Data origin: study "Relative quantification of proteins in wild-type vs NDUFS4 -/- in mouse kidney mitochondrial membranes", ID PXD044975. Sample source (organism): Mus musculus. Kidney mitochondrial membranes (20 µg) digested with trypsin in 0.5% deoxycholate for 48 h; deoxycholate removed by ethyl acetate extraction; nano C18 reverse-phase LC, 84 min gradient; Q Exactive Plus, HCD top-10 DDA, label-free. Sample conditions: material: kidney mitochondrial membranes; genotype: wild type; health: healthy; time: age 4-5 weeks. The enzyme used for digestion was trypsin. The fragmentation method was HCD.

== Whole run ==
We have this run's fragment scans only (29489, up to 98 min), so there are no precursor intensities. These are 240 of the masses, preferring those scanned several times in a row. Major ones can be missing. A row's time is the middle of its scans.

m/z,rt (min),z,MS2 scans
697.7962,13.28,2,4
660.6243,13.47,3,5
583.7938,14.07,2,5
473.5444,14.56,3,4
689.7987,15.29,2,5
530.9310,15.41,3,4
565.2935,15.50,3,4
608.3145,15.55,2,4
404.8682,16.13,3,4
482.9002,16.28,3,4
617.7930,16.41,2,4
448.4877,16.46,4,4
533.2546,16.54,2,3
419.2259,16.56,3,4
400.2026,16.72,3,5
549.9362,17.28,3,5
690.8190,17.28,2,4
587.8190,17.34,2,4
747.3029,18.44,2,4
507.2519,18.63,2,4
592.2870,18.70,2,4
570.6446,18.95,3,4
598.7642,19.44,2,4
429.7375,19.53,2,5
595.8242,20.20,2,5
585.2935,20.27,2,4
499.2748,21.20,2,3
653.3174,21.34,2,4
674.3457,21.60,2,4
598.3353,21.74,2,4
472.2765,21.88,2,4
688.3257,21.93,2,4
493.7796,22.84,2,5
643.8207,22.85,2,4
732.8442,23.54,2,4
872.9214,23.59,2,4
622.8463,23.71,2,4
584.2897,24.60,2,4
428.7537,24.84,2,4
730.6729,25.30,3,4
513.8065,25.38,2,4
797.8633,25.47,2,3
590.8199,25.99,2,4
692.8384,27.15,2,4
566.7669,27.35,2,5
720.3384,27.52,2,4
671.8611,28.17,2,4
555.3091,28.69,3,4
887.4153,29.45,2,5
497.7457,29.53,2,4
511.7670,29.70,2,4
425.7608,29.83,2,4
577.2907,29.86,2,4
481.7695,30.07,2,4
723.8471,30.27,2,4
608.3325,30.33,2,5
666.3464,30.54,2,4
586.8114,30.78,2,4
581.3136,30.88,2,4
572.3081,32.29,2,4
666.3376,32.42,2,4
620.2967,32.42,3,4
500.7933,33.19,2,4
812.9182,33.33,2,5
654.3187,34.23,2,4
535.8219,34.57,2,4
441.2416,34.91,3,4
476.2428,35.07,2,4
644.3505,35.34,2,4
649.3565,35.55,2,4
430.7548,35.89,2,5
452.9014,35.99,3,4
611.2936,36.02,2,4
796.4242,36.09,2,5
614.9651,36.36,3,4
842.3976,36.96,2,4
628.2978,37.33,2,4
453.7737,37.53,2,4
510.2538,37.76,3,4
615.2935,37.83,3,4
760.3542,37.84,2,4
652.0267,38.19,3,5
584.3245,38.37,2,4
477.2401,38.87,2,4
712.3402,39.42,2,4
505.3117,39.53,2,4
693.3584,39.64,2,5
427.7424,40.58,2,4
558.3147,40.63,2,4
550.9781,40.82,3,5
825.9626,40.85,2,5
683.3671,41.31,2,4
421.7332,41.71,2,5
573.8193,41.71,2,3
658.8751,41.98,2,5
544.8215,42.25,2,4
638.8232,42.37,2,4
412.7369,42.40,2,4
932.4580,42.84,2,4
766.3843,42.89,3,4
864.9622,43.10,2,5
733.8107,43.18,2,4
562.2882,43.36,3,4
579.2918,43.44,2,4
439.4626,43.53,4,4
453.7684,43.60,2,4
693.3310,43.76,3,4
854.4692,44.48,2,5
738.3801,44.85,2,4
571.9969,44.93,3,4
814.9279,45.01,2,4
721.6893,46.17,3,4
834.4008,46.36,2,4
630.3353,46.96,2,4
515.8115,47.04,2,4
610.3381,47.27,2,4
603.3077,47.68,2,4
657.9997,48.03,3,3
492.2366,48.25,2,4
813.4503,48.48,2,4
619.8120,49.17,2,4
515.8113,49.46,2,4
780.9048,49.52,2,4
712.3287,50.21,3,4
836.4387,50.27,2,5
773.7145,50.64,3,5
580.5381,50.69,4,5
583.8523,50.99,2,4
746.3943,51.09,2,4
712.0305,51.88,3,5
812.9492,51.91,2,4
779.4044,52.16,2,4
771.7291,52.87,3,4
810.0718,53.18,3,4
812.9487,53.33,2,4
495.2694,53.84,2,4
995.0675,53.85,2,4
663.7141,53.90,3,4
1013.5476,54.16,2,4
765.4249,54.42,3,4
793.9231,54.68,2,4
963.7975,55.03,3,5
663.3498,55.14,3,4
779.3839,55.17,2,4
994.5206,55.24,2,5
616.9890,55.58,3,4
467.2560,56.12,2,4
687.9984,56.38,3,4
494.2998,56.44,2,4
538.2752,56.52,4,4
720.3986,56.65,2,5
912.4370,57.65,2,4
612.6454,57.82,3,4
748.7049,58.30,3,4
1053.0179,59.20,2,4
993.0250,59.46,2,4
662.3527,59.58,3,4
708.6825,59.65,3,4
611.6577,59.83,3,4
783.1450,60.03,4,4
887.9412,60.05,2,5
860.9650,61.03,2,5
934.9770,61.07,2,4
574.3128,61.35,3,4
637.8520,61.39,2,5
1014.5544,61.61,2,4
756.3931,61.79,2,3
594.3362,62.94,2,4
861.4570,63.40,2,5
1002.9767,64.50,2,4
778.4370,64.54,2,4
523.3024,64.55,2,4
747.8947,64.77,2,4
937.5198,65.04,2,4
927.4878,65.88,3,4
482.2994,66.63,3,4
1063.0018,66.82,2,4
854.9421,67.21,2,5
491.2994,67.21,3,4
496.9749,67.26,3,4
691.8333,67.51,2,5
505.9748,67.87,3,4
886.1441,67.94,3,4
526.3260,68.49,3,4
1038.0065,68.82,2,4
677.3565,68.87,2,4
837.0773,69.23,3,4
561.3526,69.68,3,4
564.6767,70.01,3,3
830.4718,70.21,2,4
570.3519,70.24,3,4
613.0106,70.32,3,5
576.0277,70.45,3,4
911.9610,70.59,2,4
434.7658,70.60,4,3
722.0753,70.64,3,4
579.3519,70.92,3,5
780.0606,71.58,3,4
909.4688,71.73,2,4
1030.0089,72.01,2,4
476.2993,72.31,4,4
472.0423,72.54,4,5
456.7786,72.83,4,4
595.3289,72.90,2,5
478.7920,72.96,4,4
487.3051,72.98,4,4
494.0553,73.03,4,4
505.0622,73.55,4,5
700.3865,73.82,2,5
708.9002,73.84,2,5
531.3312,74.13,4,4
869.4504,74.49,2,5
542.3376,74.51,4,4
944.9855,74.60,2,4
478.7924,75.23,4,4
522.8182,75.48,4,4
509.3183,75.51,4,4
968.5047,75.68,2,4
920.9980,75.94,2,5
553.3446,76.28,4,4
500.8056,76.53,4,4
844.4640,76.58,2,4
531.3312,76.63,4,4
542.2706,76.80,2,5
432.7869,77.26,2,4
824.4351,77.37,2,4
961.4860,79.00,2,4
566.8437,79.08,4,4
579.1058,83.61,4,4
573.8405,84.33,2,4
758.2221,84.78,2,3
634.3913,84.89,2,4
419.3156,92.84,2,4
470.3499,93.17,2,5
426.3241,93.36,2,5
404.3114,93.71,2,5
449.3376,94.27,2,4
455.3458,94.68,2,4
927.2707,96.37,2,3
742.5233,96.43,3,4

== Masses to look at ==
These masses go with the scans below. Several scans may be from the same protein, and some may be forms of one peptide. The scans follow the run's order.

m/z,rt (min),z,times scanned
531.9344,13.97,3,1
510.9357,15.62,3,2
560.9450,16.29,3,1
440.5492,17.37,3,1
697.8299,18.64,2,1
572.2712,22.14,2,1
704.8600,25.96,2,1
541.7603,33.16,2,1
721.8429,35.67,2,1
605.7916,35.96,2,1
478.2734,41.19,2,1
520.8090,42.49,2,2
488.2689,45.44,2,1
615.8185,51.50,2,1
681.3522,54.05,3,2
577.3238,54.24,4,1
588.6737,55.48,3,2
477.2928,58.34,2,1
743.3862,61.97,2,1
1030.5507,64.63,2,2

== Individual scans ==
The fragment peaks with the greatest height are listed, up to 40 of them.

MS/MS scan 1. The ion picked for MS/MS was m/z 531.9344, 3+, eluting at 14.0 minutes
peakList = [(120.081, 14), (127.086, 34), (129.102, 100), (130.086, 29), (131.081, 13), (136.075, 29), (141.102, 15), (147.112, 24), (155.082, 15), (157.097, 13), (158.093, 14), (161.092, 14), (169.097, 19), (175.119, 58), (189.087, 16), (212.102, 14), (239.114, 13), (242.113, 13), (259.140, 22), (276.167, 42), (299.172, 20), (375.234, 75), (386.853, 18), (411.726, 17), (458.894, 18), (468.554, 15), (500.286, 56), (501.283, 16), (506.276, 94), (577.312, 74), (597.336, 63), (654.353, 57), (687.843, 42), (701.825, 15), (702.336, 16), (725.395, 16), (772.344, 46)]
Candidates:
#1 AKDEVDGGPAGPPGGAAK: 90%
From: Cell cycle control protein 50A (Tmem30a, Q8VEK0)
Ions assigned:
ion	m/z
y1-H2O+	129.102
y7+	597.336
y8+	654.353
y6+	500.286
b8+	772.344
y1-NH3+	130.086
y1+	147.112
y7++	299.172
y10++	411.726
y9+	725.395
int. GGP	212.102

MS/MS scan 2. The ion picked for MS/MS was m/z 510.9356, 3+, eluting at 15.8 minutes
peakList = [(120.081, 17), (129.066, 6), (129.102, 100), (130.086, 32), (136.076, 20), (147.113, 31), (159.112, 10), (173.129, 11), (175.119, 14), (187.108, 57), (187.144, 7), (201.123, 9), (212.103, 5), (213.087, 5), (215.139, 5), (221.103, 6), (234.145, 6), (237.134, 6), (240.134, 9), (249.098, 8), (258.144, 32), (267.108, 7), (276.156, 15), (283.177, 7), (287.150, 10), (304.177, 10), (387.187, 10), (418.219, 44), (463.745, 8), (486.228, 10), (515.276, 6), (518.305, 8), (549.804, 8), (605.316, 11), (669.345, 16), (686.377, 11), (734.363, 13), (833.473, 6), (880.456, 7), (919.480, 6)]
Candidates:
#1 FRNPPGKESLEEK: 99%
From: Cell cycle control protein 50A (Tmem30a, Q8VEK0)
Ions assigned:
ion	m/z
y1-H2O+	129.102
b3+	418.219
b4++	258.144
y1-NH3+	130.086
y1+	147.113
Imm-F	120.081
b6+	669.345
y2+	276.156
y6+	734.363
int. SL-CO	173.129
y5+	605.316
b2+	304.177
y3-H2O+	387.187
b2-NH3+	287.150
int. SL	201.123
b8++	463.745
int. PGK	283.177
b4+	515.276
y8+	919.480
int. NP	212.103

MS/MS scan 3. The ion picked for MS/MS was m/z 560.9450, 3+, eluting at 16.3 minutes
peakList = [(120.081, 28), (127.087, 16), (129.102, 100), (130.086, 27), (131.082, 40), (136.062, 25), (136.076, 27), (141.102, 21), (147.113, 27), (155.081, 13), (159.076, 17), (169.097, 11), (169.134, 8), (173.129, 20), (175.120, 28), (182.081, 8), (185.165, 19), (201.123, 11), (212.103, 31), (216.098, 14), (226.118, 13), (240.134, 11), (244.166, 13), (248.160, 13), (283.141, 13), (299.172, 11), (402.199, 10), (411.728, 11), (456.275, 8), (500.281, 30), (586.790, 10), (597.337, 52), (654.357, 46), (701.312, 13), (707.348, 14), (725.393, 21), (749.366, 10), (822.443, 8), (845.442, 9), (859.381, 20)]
Compared with scan 1, the neutral mass is about 87.03 Da heavier. Recurring here: that scan's y1+, y6+, y7+, y7++, y8+, y9+ and y10++. Shifted by that mass: scan 1's b8+ to 859.381 (b9+ here).
Candidates:
#1 SAKDEVDGGPAGPPGGAAK: 90%
From: Cell cycle control protein 50A (Tmem30a, Q8VEK0)
Ions assigned:
ion	m/z
y1-H2O+	129.102
y7+	597.337
y8+	654.357
a2+	131.082
int. GGP	212.103
y6+	500.281
y1-NH3+	130.086
y1+	147.113
y9+	725.393
int. PA-CO	141.102
b9+	859.381
b2+	159.076
int. GP-CO	127.087
int. GP	155.081
int. GPA	226.118
int. GGPA	283.141
int. PA	169.097
y10++	411.728
y7++	299.172
y2-NH3+	201.123
b4+	402.199
y10+	822.443

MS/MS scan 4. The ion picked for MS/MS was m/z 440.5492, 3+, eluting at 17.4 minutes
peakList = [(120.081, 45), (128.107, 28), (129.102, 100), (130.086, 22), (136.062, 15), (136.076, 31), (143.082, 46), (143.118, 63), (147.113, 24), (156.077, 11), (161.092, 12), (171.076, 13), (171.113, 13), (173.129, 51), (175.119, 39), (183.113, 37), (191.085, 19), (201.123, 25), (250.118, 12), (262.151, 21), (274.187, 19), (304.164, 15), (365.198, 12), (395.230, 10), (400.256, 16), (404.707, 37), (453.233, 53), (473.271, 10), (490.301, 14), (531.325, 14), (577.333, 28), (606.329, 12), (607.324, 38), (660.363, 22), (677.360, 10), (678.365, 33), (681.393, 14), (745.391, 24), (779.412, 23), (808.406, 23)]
Candidates:
#1 GLEDPPGGHGEVR: 85%
From: Acyl-CoA dehydrogenase family member 10 (Acad10, Q8K370)
Ions assigned:
ion	m/z
a2+	143.118
y9++	453.233
y1+	175.119
y8++	404.707
y8+	808.406
y2+	274.187
b2+	171.113

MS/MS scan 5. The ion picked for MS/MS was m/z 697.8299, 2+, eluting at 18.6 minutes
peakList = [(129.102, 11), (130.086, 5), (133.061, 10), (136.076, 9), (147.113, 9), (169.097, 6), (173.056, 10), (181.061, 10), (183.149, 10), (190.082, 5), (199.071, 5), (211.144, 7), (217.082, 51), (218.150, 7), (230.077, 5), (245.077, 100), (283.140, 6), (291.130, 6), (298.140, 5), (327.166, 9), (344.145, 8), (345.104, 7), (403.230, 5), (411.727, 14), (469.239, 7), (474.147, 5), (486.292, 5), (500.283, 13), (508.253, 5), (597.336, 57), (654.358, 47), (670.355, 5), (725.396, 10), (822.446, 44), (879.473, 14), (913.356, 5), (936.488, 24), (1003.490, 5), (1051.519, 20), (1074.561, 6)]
Against scan 1, this peptide measures about 199.14 Da lighter. The peaks in common include that scan's y1+, y6+, y7+, y8+, y9+ and y10++.
Candidates:
#1 DEVDGGPAGPPGGAAK: 99%
From: Cell cycle control protein 50A (Tmem30a, Q8VEK0)
Ions assigned:
ion	m/z
b2+	245.077
y7+	597.336
a2+	217.082
y8+	654.358
y10+	822.446
y12+	936.488
y13+	1051.519
y11+	879.473
y10++	411.727
y6+	500.283
y1-H2O+	129.102
y9+	725.396
int. DG	173.056
y1+	147.113
b3+	344.145
y2+	218.150
int. GGPA	283.140
int. PA	169.097
y1-NH3+	130.086
y5+	403.230
int. DGG	230.077

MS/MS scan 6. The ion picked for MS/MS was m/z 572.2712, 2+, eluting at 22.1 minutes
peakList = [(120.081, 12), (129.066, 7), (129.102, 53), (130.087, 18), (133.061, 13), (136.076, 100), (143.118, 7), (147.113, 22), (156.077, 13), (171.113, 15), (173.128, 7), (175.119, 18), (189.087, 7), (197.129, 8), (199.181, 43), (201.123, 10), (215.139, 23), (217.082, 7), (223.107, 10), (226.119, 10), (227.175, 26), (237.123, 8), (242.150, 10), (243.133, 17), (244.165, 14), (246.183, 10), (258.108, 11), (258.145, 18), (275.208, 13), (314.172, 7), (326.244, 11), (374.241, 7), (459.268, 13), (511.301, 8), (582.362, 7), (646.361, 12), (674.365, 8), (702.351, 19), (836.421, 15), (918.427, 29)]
Candidates:
#1 GSYSDLMDKK: 90%
From: ATP-binding cassette sub-family C member 2 (Abcc2, Q8VI47)
Ions assigned:
ion	m/z
Imm-Y	136.076
y1-H2O+	129.102
y1+	147.113
y1-NH3+	130.087
y7+	836.421
y2+	275.208

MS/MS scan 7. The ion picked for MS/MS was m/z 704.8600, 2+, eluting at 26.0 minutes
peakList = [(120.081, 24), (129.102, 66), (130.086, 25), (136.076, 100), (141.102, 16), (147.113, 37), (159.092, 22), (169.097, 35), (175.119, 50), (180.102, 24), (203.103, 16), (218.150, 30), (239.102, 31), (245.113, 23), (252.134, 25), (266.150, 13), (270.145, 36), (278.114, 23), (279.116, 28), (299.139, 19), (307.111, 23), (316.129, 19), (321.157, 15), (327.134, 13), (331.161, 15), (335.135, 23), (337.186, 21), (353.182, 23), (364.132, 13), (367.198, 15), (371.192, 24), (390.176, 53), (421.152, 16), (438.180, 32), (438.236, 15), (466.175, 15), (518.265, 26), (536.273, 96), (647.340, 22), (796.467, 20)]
Candidates:
#1 DGPDEVHQLTVAK: 70%
From: Acyl-CoA dehydrogenase family member 10 (Acad10, Q8K370), if the peptide is right
Ions assigned:
ion	m/z
y1-H2O+	129.102
y1+	147.113
y2+	218.150
y1-NH3+	130.086
y12++	647.340
y7+	796.467

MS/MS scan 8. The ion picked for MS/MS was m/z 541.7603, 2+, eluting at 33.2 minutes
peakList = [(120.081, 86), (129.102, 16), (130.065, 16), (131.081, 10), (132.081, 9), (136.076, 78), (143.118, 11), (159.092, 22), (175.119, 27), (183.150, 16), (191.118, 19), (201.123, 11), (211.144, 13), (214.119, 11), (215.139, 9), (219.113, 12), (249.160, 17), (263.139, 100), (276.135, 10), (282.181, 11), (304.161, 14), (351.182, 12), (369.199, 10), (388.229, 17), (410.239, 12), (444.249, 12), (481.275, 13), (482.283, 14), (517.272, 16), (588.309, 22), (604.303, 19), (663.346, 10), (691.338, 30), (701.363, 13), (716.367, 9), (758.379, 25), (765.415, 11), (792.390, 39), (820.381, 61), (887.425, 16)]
Candidates: no confident match

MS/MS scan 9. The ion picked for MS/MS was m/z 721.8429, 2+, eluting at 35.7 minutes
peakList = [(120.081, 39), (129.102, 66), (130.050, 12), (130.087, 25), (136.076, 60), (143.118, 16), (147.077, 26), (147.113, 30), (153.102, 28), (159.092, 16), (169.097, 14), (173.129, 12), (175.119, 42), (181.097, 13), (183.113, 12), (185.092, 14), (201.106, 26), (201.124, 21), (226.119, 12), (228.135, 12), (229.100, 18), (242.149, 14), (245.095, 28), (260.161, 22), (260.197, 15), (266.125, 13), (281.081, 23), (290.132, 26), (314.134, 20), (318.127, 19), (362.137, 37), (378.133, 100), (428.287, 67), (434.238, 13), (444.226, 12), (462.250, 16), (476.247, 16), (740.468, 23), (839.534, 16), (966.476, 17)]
Candidates:
#1 HQQQSMLLVPM(ox)D: 35%
From: Acyl-CoA dehydrogenase family member 10 (Acad10, Q8K370), if the peptide is right
Ions assigned:
ion	m/z
y3+	378.133
y2+	281.081
y3-CH4SO+	314.134
b8+	966.476
b2+	266.125

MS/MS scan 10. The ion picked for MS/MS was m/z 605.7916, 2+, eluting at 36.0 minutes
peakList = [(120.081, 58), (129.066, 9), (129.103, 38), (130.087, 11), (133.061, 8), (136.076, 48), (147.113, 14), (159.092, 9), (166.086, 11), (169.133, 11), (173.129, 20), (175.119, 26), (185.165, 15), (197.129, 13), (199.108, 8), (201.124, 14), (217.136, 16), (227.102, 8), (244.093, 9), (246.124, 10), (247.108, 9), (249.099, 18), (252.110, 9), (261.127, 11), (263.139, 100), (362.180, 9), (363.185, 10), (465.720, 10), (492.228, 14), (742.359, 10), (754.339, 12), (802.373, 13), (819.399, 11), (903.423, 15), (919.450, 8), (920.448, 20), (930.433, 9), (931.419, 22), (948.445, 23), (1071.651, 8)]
Candidates:
#1 QYLREEEPF: 99%
From: 3-hydroxyisobutyrate dehydrogenase, mitochondrial (Hibadh, Q99L13)
Ions assigned:
ion	m/z
y2+	263.139
Imm-F	120.081
Imm-Y	136.076
b7+	948.445
b7-NH3+	931.419
a7+	920.448
b6-NH3+	802.373
y1+	166.086
b6+	819.399
b7-H2O++	465.720
b7-H2O+	930.433
y7+	919.450
int. EP-CO	199.108
int. EP	227.102

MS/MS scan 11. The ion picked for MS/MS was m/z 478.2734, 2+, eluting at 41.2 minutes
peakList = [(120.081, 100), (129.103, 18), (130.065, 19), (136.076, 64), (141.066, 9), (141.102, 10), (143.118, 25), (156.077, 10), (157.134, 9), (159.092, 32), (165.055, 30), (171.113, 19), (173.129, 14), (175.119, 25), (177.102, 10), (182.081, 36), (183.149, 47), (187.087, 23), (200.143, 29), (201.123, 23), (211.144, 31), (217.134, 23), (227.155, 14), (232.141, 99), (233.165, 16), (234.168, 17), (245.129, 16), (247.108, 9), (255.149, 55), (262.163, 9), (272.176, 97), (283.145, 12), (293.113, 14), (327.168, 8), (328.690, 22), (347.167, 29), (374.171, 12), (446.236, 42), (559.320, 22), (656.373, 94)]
Candidates:
#1 WIPLVN(deam)GR: 99%
From: Mitochondrial Rho GTPase 2 (Rhot2, Q8JZN7)
Ions assigned:
ion	m/z
y2+	232.141
a2+	272.176
y6+	656.373
y4+	446.236
Imm-W	159.092
y3+	347.167
y1+	175.119
y6++	328.690
y5+	559.320

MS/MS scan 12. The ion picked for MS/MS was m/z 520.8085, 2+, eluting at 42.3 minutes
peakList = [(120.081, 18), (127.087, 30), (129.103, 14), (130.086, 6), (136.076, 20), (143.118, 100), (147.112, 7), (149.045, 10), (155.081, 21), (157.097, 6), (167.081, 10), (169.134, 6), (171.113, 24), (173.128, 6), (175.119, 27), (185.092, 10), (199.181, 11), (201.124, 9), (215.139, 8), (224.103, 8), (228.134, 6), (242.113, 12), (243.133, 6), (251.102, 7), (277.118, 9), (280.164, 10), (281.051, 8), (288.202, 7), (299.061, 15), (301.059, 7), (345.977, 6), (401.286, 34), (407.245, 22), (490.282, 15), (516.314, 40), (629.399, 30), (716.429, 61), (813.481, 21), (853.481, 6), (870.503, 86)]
Candidates:
#1 AVGPSLDLLR: 99%
From: Protein FAM151A (Fam151a, Q8QZW3)
Ions assigned:
ion	m/z
a2+	143.118
y8+	870.503
y6+	716.429
y4+	516.314
y3+	401.286
int. GP-CO	127.087
y5+	629.399
y1+	175.119
b2+	171.113
y7++	407.245
int. GP	155.081
y7+	813.481
int. VG-CO	129.103
int. GPS	242.113
int. PS	185.092
int. PS-H2O	167.081
int. SL	201.124
int. GPS-H2O	224.103
y2+	288.202
int. SL-CO	173.128
b3+	228.134
int. VG	157.097
y8-NH3+	853.481

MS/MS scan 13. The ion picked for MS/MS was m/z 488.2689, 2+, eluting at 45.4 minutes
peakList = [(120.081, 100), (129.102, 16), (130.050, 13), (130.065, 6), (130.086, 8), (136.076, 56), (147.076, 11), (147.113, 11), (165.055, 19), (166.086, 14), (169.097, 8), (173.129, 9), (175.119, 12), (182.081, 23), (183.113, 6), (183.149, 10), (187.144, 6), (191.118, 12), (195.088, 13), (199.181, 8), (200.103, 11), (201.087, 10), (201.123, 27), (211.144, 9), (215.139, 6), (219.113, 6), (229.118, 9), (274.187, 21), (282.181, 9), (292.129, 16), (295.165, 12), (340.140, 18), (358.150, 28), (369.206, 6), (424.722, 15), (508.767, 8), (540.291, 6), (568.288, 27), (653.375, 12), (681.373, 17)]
Candidates:
#1 HGYPLILY: 98%
From: 3-hydroxyisobutyrate dehydrogenase, mitochondrial (Hibadh, Q99L13)
Ions assigned:
ion	m/z
Imm-Y	136.076
b3+	358.150
b5+	568.288
y1+	182.081
b3-H2O+	340.140
b6+	681.373
b2+	195.088
y2+	295.165
a6+	653.375
a5+	540.291

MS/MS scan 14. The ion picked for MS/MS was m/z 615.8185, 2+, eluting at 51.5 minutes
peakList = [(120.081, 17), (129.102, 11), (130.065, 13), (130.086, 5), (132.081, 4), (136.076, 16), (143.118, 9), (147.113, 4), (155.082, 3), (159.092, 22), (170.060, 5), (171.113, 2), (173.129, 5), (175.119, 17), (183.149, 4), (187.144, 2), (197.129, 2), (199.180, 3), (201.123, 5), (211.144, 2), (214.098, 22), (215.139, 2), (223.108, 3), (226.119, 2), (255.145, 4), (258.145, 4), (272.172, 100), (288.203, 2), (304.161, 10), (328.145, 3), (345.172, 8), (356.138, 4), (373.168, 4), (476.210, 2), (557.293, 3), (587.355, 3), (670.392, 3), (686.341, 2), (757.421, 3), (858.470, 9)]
Candidates:
#1 WWTSGILDPR: 99%
From: Acyl-CoA dehydrogenase family member 10 (Acad10, Q8K370)
Ions assigned:
ion	m/z
y2+	272.172
Imm-W	159.092
y1+	175.119
y8+	858.470
int. GI-CO	143.118
a2+	345.172
int. SGI	258.145
y2-NH3+	255.145
b2+	373.168
y7+	757.421
y6+	670.392
int. GI	171.113

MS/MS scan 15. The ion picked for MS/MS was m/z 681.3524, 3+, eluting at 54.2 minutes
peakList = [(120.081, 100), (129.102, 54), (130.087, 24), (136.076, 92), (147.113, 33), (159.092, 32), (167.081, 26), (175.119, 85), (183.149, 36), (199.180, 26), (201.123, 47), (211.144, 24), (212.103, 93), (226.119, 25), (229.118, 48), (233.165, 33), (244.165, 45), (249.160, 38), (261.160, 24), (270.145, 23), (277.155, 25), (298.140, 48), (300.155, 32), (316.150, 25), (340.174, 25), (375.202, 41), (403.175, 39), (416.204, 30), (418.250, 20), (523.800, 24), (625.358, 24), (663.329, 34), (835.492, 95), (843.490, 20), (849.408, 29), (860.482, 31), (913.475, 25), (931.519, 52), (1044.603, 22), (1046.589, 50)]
Candidates:
#1 ADIYILDDPLSAVDTHVGK: 60%
From: ATP-binding cassette sub-family C member 2 (Abcc2, Q8VI47), if the peptide is right
Ions assigned:
ion	m/z
Imm-Y	136.076
y1-H2O+	129.102
y1+	147.113
b3+	300.155
y9+	913.475
y1-NH3+	130.087

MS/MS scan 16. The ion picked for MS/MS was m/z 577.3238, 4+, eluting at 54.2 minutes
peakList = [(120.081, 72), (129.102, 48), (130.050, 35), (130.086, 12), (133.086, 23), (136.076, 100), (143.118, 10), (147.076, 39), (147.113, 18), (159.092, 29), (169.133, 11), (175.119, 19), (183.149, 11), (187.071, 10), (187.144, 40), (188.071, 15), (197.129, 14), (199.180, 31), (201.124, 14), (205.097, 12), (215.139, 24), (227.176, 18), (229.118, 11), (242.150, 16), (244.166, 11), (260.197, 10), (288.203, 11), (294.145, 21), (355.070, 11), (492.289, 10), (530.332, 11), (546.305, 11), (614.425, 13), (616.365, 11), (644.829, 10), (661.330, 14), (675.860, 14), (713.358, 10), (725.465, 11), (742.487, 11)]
Candidates:
#1 FRLEN(deam)GKEELALYQIQLLK: 90%
From: Bifunctional coenzyme A synthase (Coasy, Q9DBL7)
Ions assigned:
ion	m/z
Imm-Y	136.076
Imm-F	120.081
y1-H2O+	129.102
y3++	187.144
y1+	147.113
b5+	661.330
y5+	614.425
y1-NH3+	130.086
y6+	742.487
b4+	546.305
y2+	260.197
b11++	644.829

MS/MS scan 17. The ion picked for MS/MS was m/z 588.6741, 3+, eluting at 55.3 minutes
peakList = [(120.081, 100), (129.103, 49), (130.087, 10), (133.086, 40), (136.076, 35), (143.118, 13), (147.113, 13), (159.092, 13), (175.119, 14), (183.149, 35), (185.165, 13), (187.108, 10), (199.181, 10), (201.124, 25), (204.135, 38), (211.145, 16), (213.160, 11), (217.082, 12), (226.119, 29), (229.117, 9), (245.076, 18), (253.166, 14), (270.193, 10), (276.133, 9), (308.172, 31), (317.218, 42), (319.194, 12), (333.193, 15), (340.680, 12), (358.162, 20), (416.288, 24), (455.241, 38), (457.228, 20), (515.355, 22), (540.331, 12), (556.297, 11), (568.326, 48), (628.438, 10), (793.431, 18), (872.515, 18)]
Candidates:
#1 GIHFLPQVDEIVVLGK: 99%
From: ATP-binding cassette sub-family C member 2 (Abcc2, Q8VI47)
Ions assigned:
ion	m/z
Imm-F	120.081
y1-H2O+	129.103
b5+	568.326
y3+	317.218
y2+	204.135
b4+	455.241
int. LP-CO	183.149
b3+	308.172
int. PQ	226.119
y4+	416.288
y5+	515.355
int. DEI	358.162
int. VDEI	457.228
b7+	793.431
int. DE	245.076
y8+	872.515
int. LP	211.145
b6++	333.193
y1+	147.113
int. IV-CO	185.165
a2+	143.118
a5+	540.331
int. DE-CO	217.082
int. IV	213.160
y6+	628.438
y1-NH3+	130.087
y2-NH3+	187.108

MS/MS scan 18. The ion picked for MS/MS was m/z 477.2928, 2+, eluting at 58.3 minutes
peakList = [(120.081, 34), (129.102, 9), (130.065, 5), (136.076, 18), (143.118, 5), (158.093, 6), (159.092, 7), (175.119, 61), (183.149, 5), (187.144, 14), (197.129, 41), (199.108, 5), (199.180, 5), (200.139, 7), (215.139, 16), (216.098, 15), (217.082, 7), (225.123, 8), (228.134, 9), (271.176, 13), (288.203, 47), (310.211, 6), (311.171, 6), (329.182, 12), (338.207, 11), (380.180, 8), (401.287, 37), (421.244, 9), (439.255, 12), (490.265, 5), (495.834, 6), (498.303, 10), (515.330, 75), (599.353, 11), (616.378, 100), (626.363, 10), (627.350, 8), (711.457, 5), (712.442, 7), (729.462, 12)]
Candidates:
#1 (pyro)-QLLTNILR: 99%
From: ATP-binding cassette sub-family C member 2 (Abcc2, Q8VI47)
Ions assigned:
ion	m/z
y5+	616.378
y4+	515.330
y1+	175.119
y2+	288.203
a2+	197.129
y3+	401.287
int. LT	215.139
int. TN	216.098
int. LT-CO	187.144
y2-NH3+	271.176
y6+	729.462
b4+	439.255
int. LTN	329.182
y5-NH3+	599.353
b3+	338.207
y4-NH3+	498.303
b4-H2O+	421.244
int. NI	228.134
b2+	225.123
y6-NH3+	712.442
int. NI-CO	200.139
a3+	310.211
y1-NH3+	158.093
int. LTN-H2O	311.171
y6-H2O+	711.457

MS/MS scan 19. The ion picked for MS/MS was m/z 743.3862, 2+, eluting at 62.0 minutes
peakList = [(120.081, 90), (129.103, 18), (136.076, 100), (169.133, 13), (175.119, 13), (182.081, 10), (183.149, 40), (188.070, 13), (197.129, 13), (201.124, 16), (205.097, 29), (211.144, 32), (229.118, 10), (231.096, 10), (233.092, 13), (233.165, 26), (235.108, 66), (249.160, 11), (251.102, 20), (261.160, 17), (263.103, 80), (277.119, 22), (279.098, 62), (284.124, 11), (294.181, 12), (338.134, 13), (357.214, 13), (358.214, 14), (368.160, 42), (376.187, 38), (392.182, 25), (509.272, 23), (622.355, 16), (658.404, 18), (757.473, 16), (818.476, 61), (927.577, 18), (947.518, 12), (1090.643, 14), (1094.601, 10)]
Candidates:
#1 YDLFEPVLSQFK: 99%
From: Protein FAM151A (Fam151a, Q8QZW3)
Ions assigned:
ion	m/z
Imm-Y	136.076
Imm-F	120.081
b2+	279.098
y7+	818.476
int. DLF	376.187
b3+	392.182
y4+	509.272
a2+	251.102
y1-H2O+	129.103
y5+	622.355
y2+	294.181
y8+	947.518

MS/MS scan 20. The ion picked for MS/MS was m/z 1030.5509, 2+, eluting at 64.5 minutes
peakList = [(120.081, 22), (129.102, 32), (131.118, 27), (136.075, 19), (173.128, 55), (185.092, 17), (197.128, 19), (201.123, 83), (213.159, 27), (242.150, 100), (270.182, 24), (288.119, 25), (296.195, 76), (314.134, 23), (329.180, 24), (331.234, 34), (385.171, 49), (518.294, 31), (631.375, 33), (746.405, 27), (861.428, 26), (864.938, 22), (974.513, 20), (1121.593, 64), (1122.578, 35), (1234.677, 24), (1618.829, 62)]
Candidates:
#1 LSLQPSEAIFLDDLGSNLK: 99%
From: Acyl-CoA dehydrogenase family member 10 (Acad10, Q8K370)
Ions assigned:
ion	m/z
int. LQ	242.150
b2+	201.123
b3-H2O+	296.195
y10+	1121.593
y15+	1618.829
a2+	173.128
int. PSEA	385.171
y6+	631.375
y1-H2O+	129.102
y5+	518.294
y7+	746.405
y8+	861.428
int. SEA	288.119
int. SLQ	329.180
y11+	1234.677
int. PSE	314.134
Imm-F	120.081
y16-H2O++	864.938
y9+	974.513
int. PS	185.092

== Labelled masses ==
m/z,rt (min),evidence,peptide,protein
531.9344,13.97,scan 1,AKDEVDGGPAGPPGGAAK,Tmem30a
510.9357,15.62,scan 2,FRNPPGKESLEEK,Tmem30a
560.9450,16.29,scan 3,SAKDEVDGGPAGPPGGAAK,Tmem30a
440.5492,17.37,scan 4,GLEDPPGGHGEVR,Acad10
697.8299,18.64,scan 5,DEVDGGPAGPPGGAAK,Tmem30a
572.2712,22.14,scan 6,GSYSDLMDKK,Abcc2
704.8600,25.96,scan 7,DGPDEVHQLTVAK (uncertain),"Acad10, if the peptide is right"
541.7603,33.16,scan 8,no label,-
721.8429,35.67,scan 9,HQQQSMLLVPM(ox)D (only a guess),"Acad10, if the peptide is right"
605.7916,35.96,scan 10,QYLREEEPF,Hibadh
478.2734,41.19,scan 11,WIPLVN(deam)GR,Rhot2
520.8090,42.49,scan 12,AVGPSLDLLR,Fam151a
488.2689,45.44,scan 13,HGYPLILY,Hibadh
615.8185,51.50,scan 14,WWTSGILDPR,Acad10
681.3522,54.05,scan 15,ADIYILDDPLSAVDTHVGK (uncertain),"Abcc2, if the peptide is right"
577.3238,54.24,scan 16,FRLEN(deam)GKEELALYQIQLLK,Coasy
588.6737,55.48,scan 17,GIHFLPQVDEIVVLGK,Abcc2
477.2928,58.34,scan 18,(pyro)-QLLTNILR,Abcc2
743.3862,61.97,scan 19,YDLFEPVLSQFK,Fam151a
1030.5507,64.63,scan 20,LSLQPSEAIFLDDLGSNLK,Acad10

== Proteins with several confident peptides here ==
- Scans 1, 2, 3 and 5: 4 peptides of Cell cycle control protein 50A (Tmem30a, Q8VEK0). These scans cover residues 6-24 and 216-228 of its 364 residues.
- Scans 4, 14 and 20: 3 peptides of Acyl-CoA dehydrogenase family member 10 (Acad10, Q8K370). These scans cover residues 201-219, 825-834 and 876-888 of its 1069 residues. Scans 7 and 9 may belong here too.
- Scans 6, 17 and 18: 3 peptides of ATP-binding cassette sub-family C member 2 (Abcc2, Q8VI47). These scans cover residues 819-834, 841-850 and 1057-1064 of its 1543 residues. Scan 15 may belong here too.
- Scans 10 and 13: 2 peptides of 3-hydroxyisobutyrate dehydrogenase, mitochondrial (Hibadh, Q99L13). These scans cover residues 60-67 and 327-335 of its 335 residues.
- Scans 12 and 19: 2 peptides of Protein FAM151A (Fam151a, Q8QZW3). These scans cover residues 153-162 and 303-314 of its 608 residues.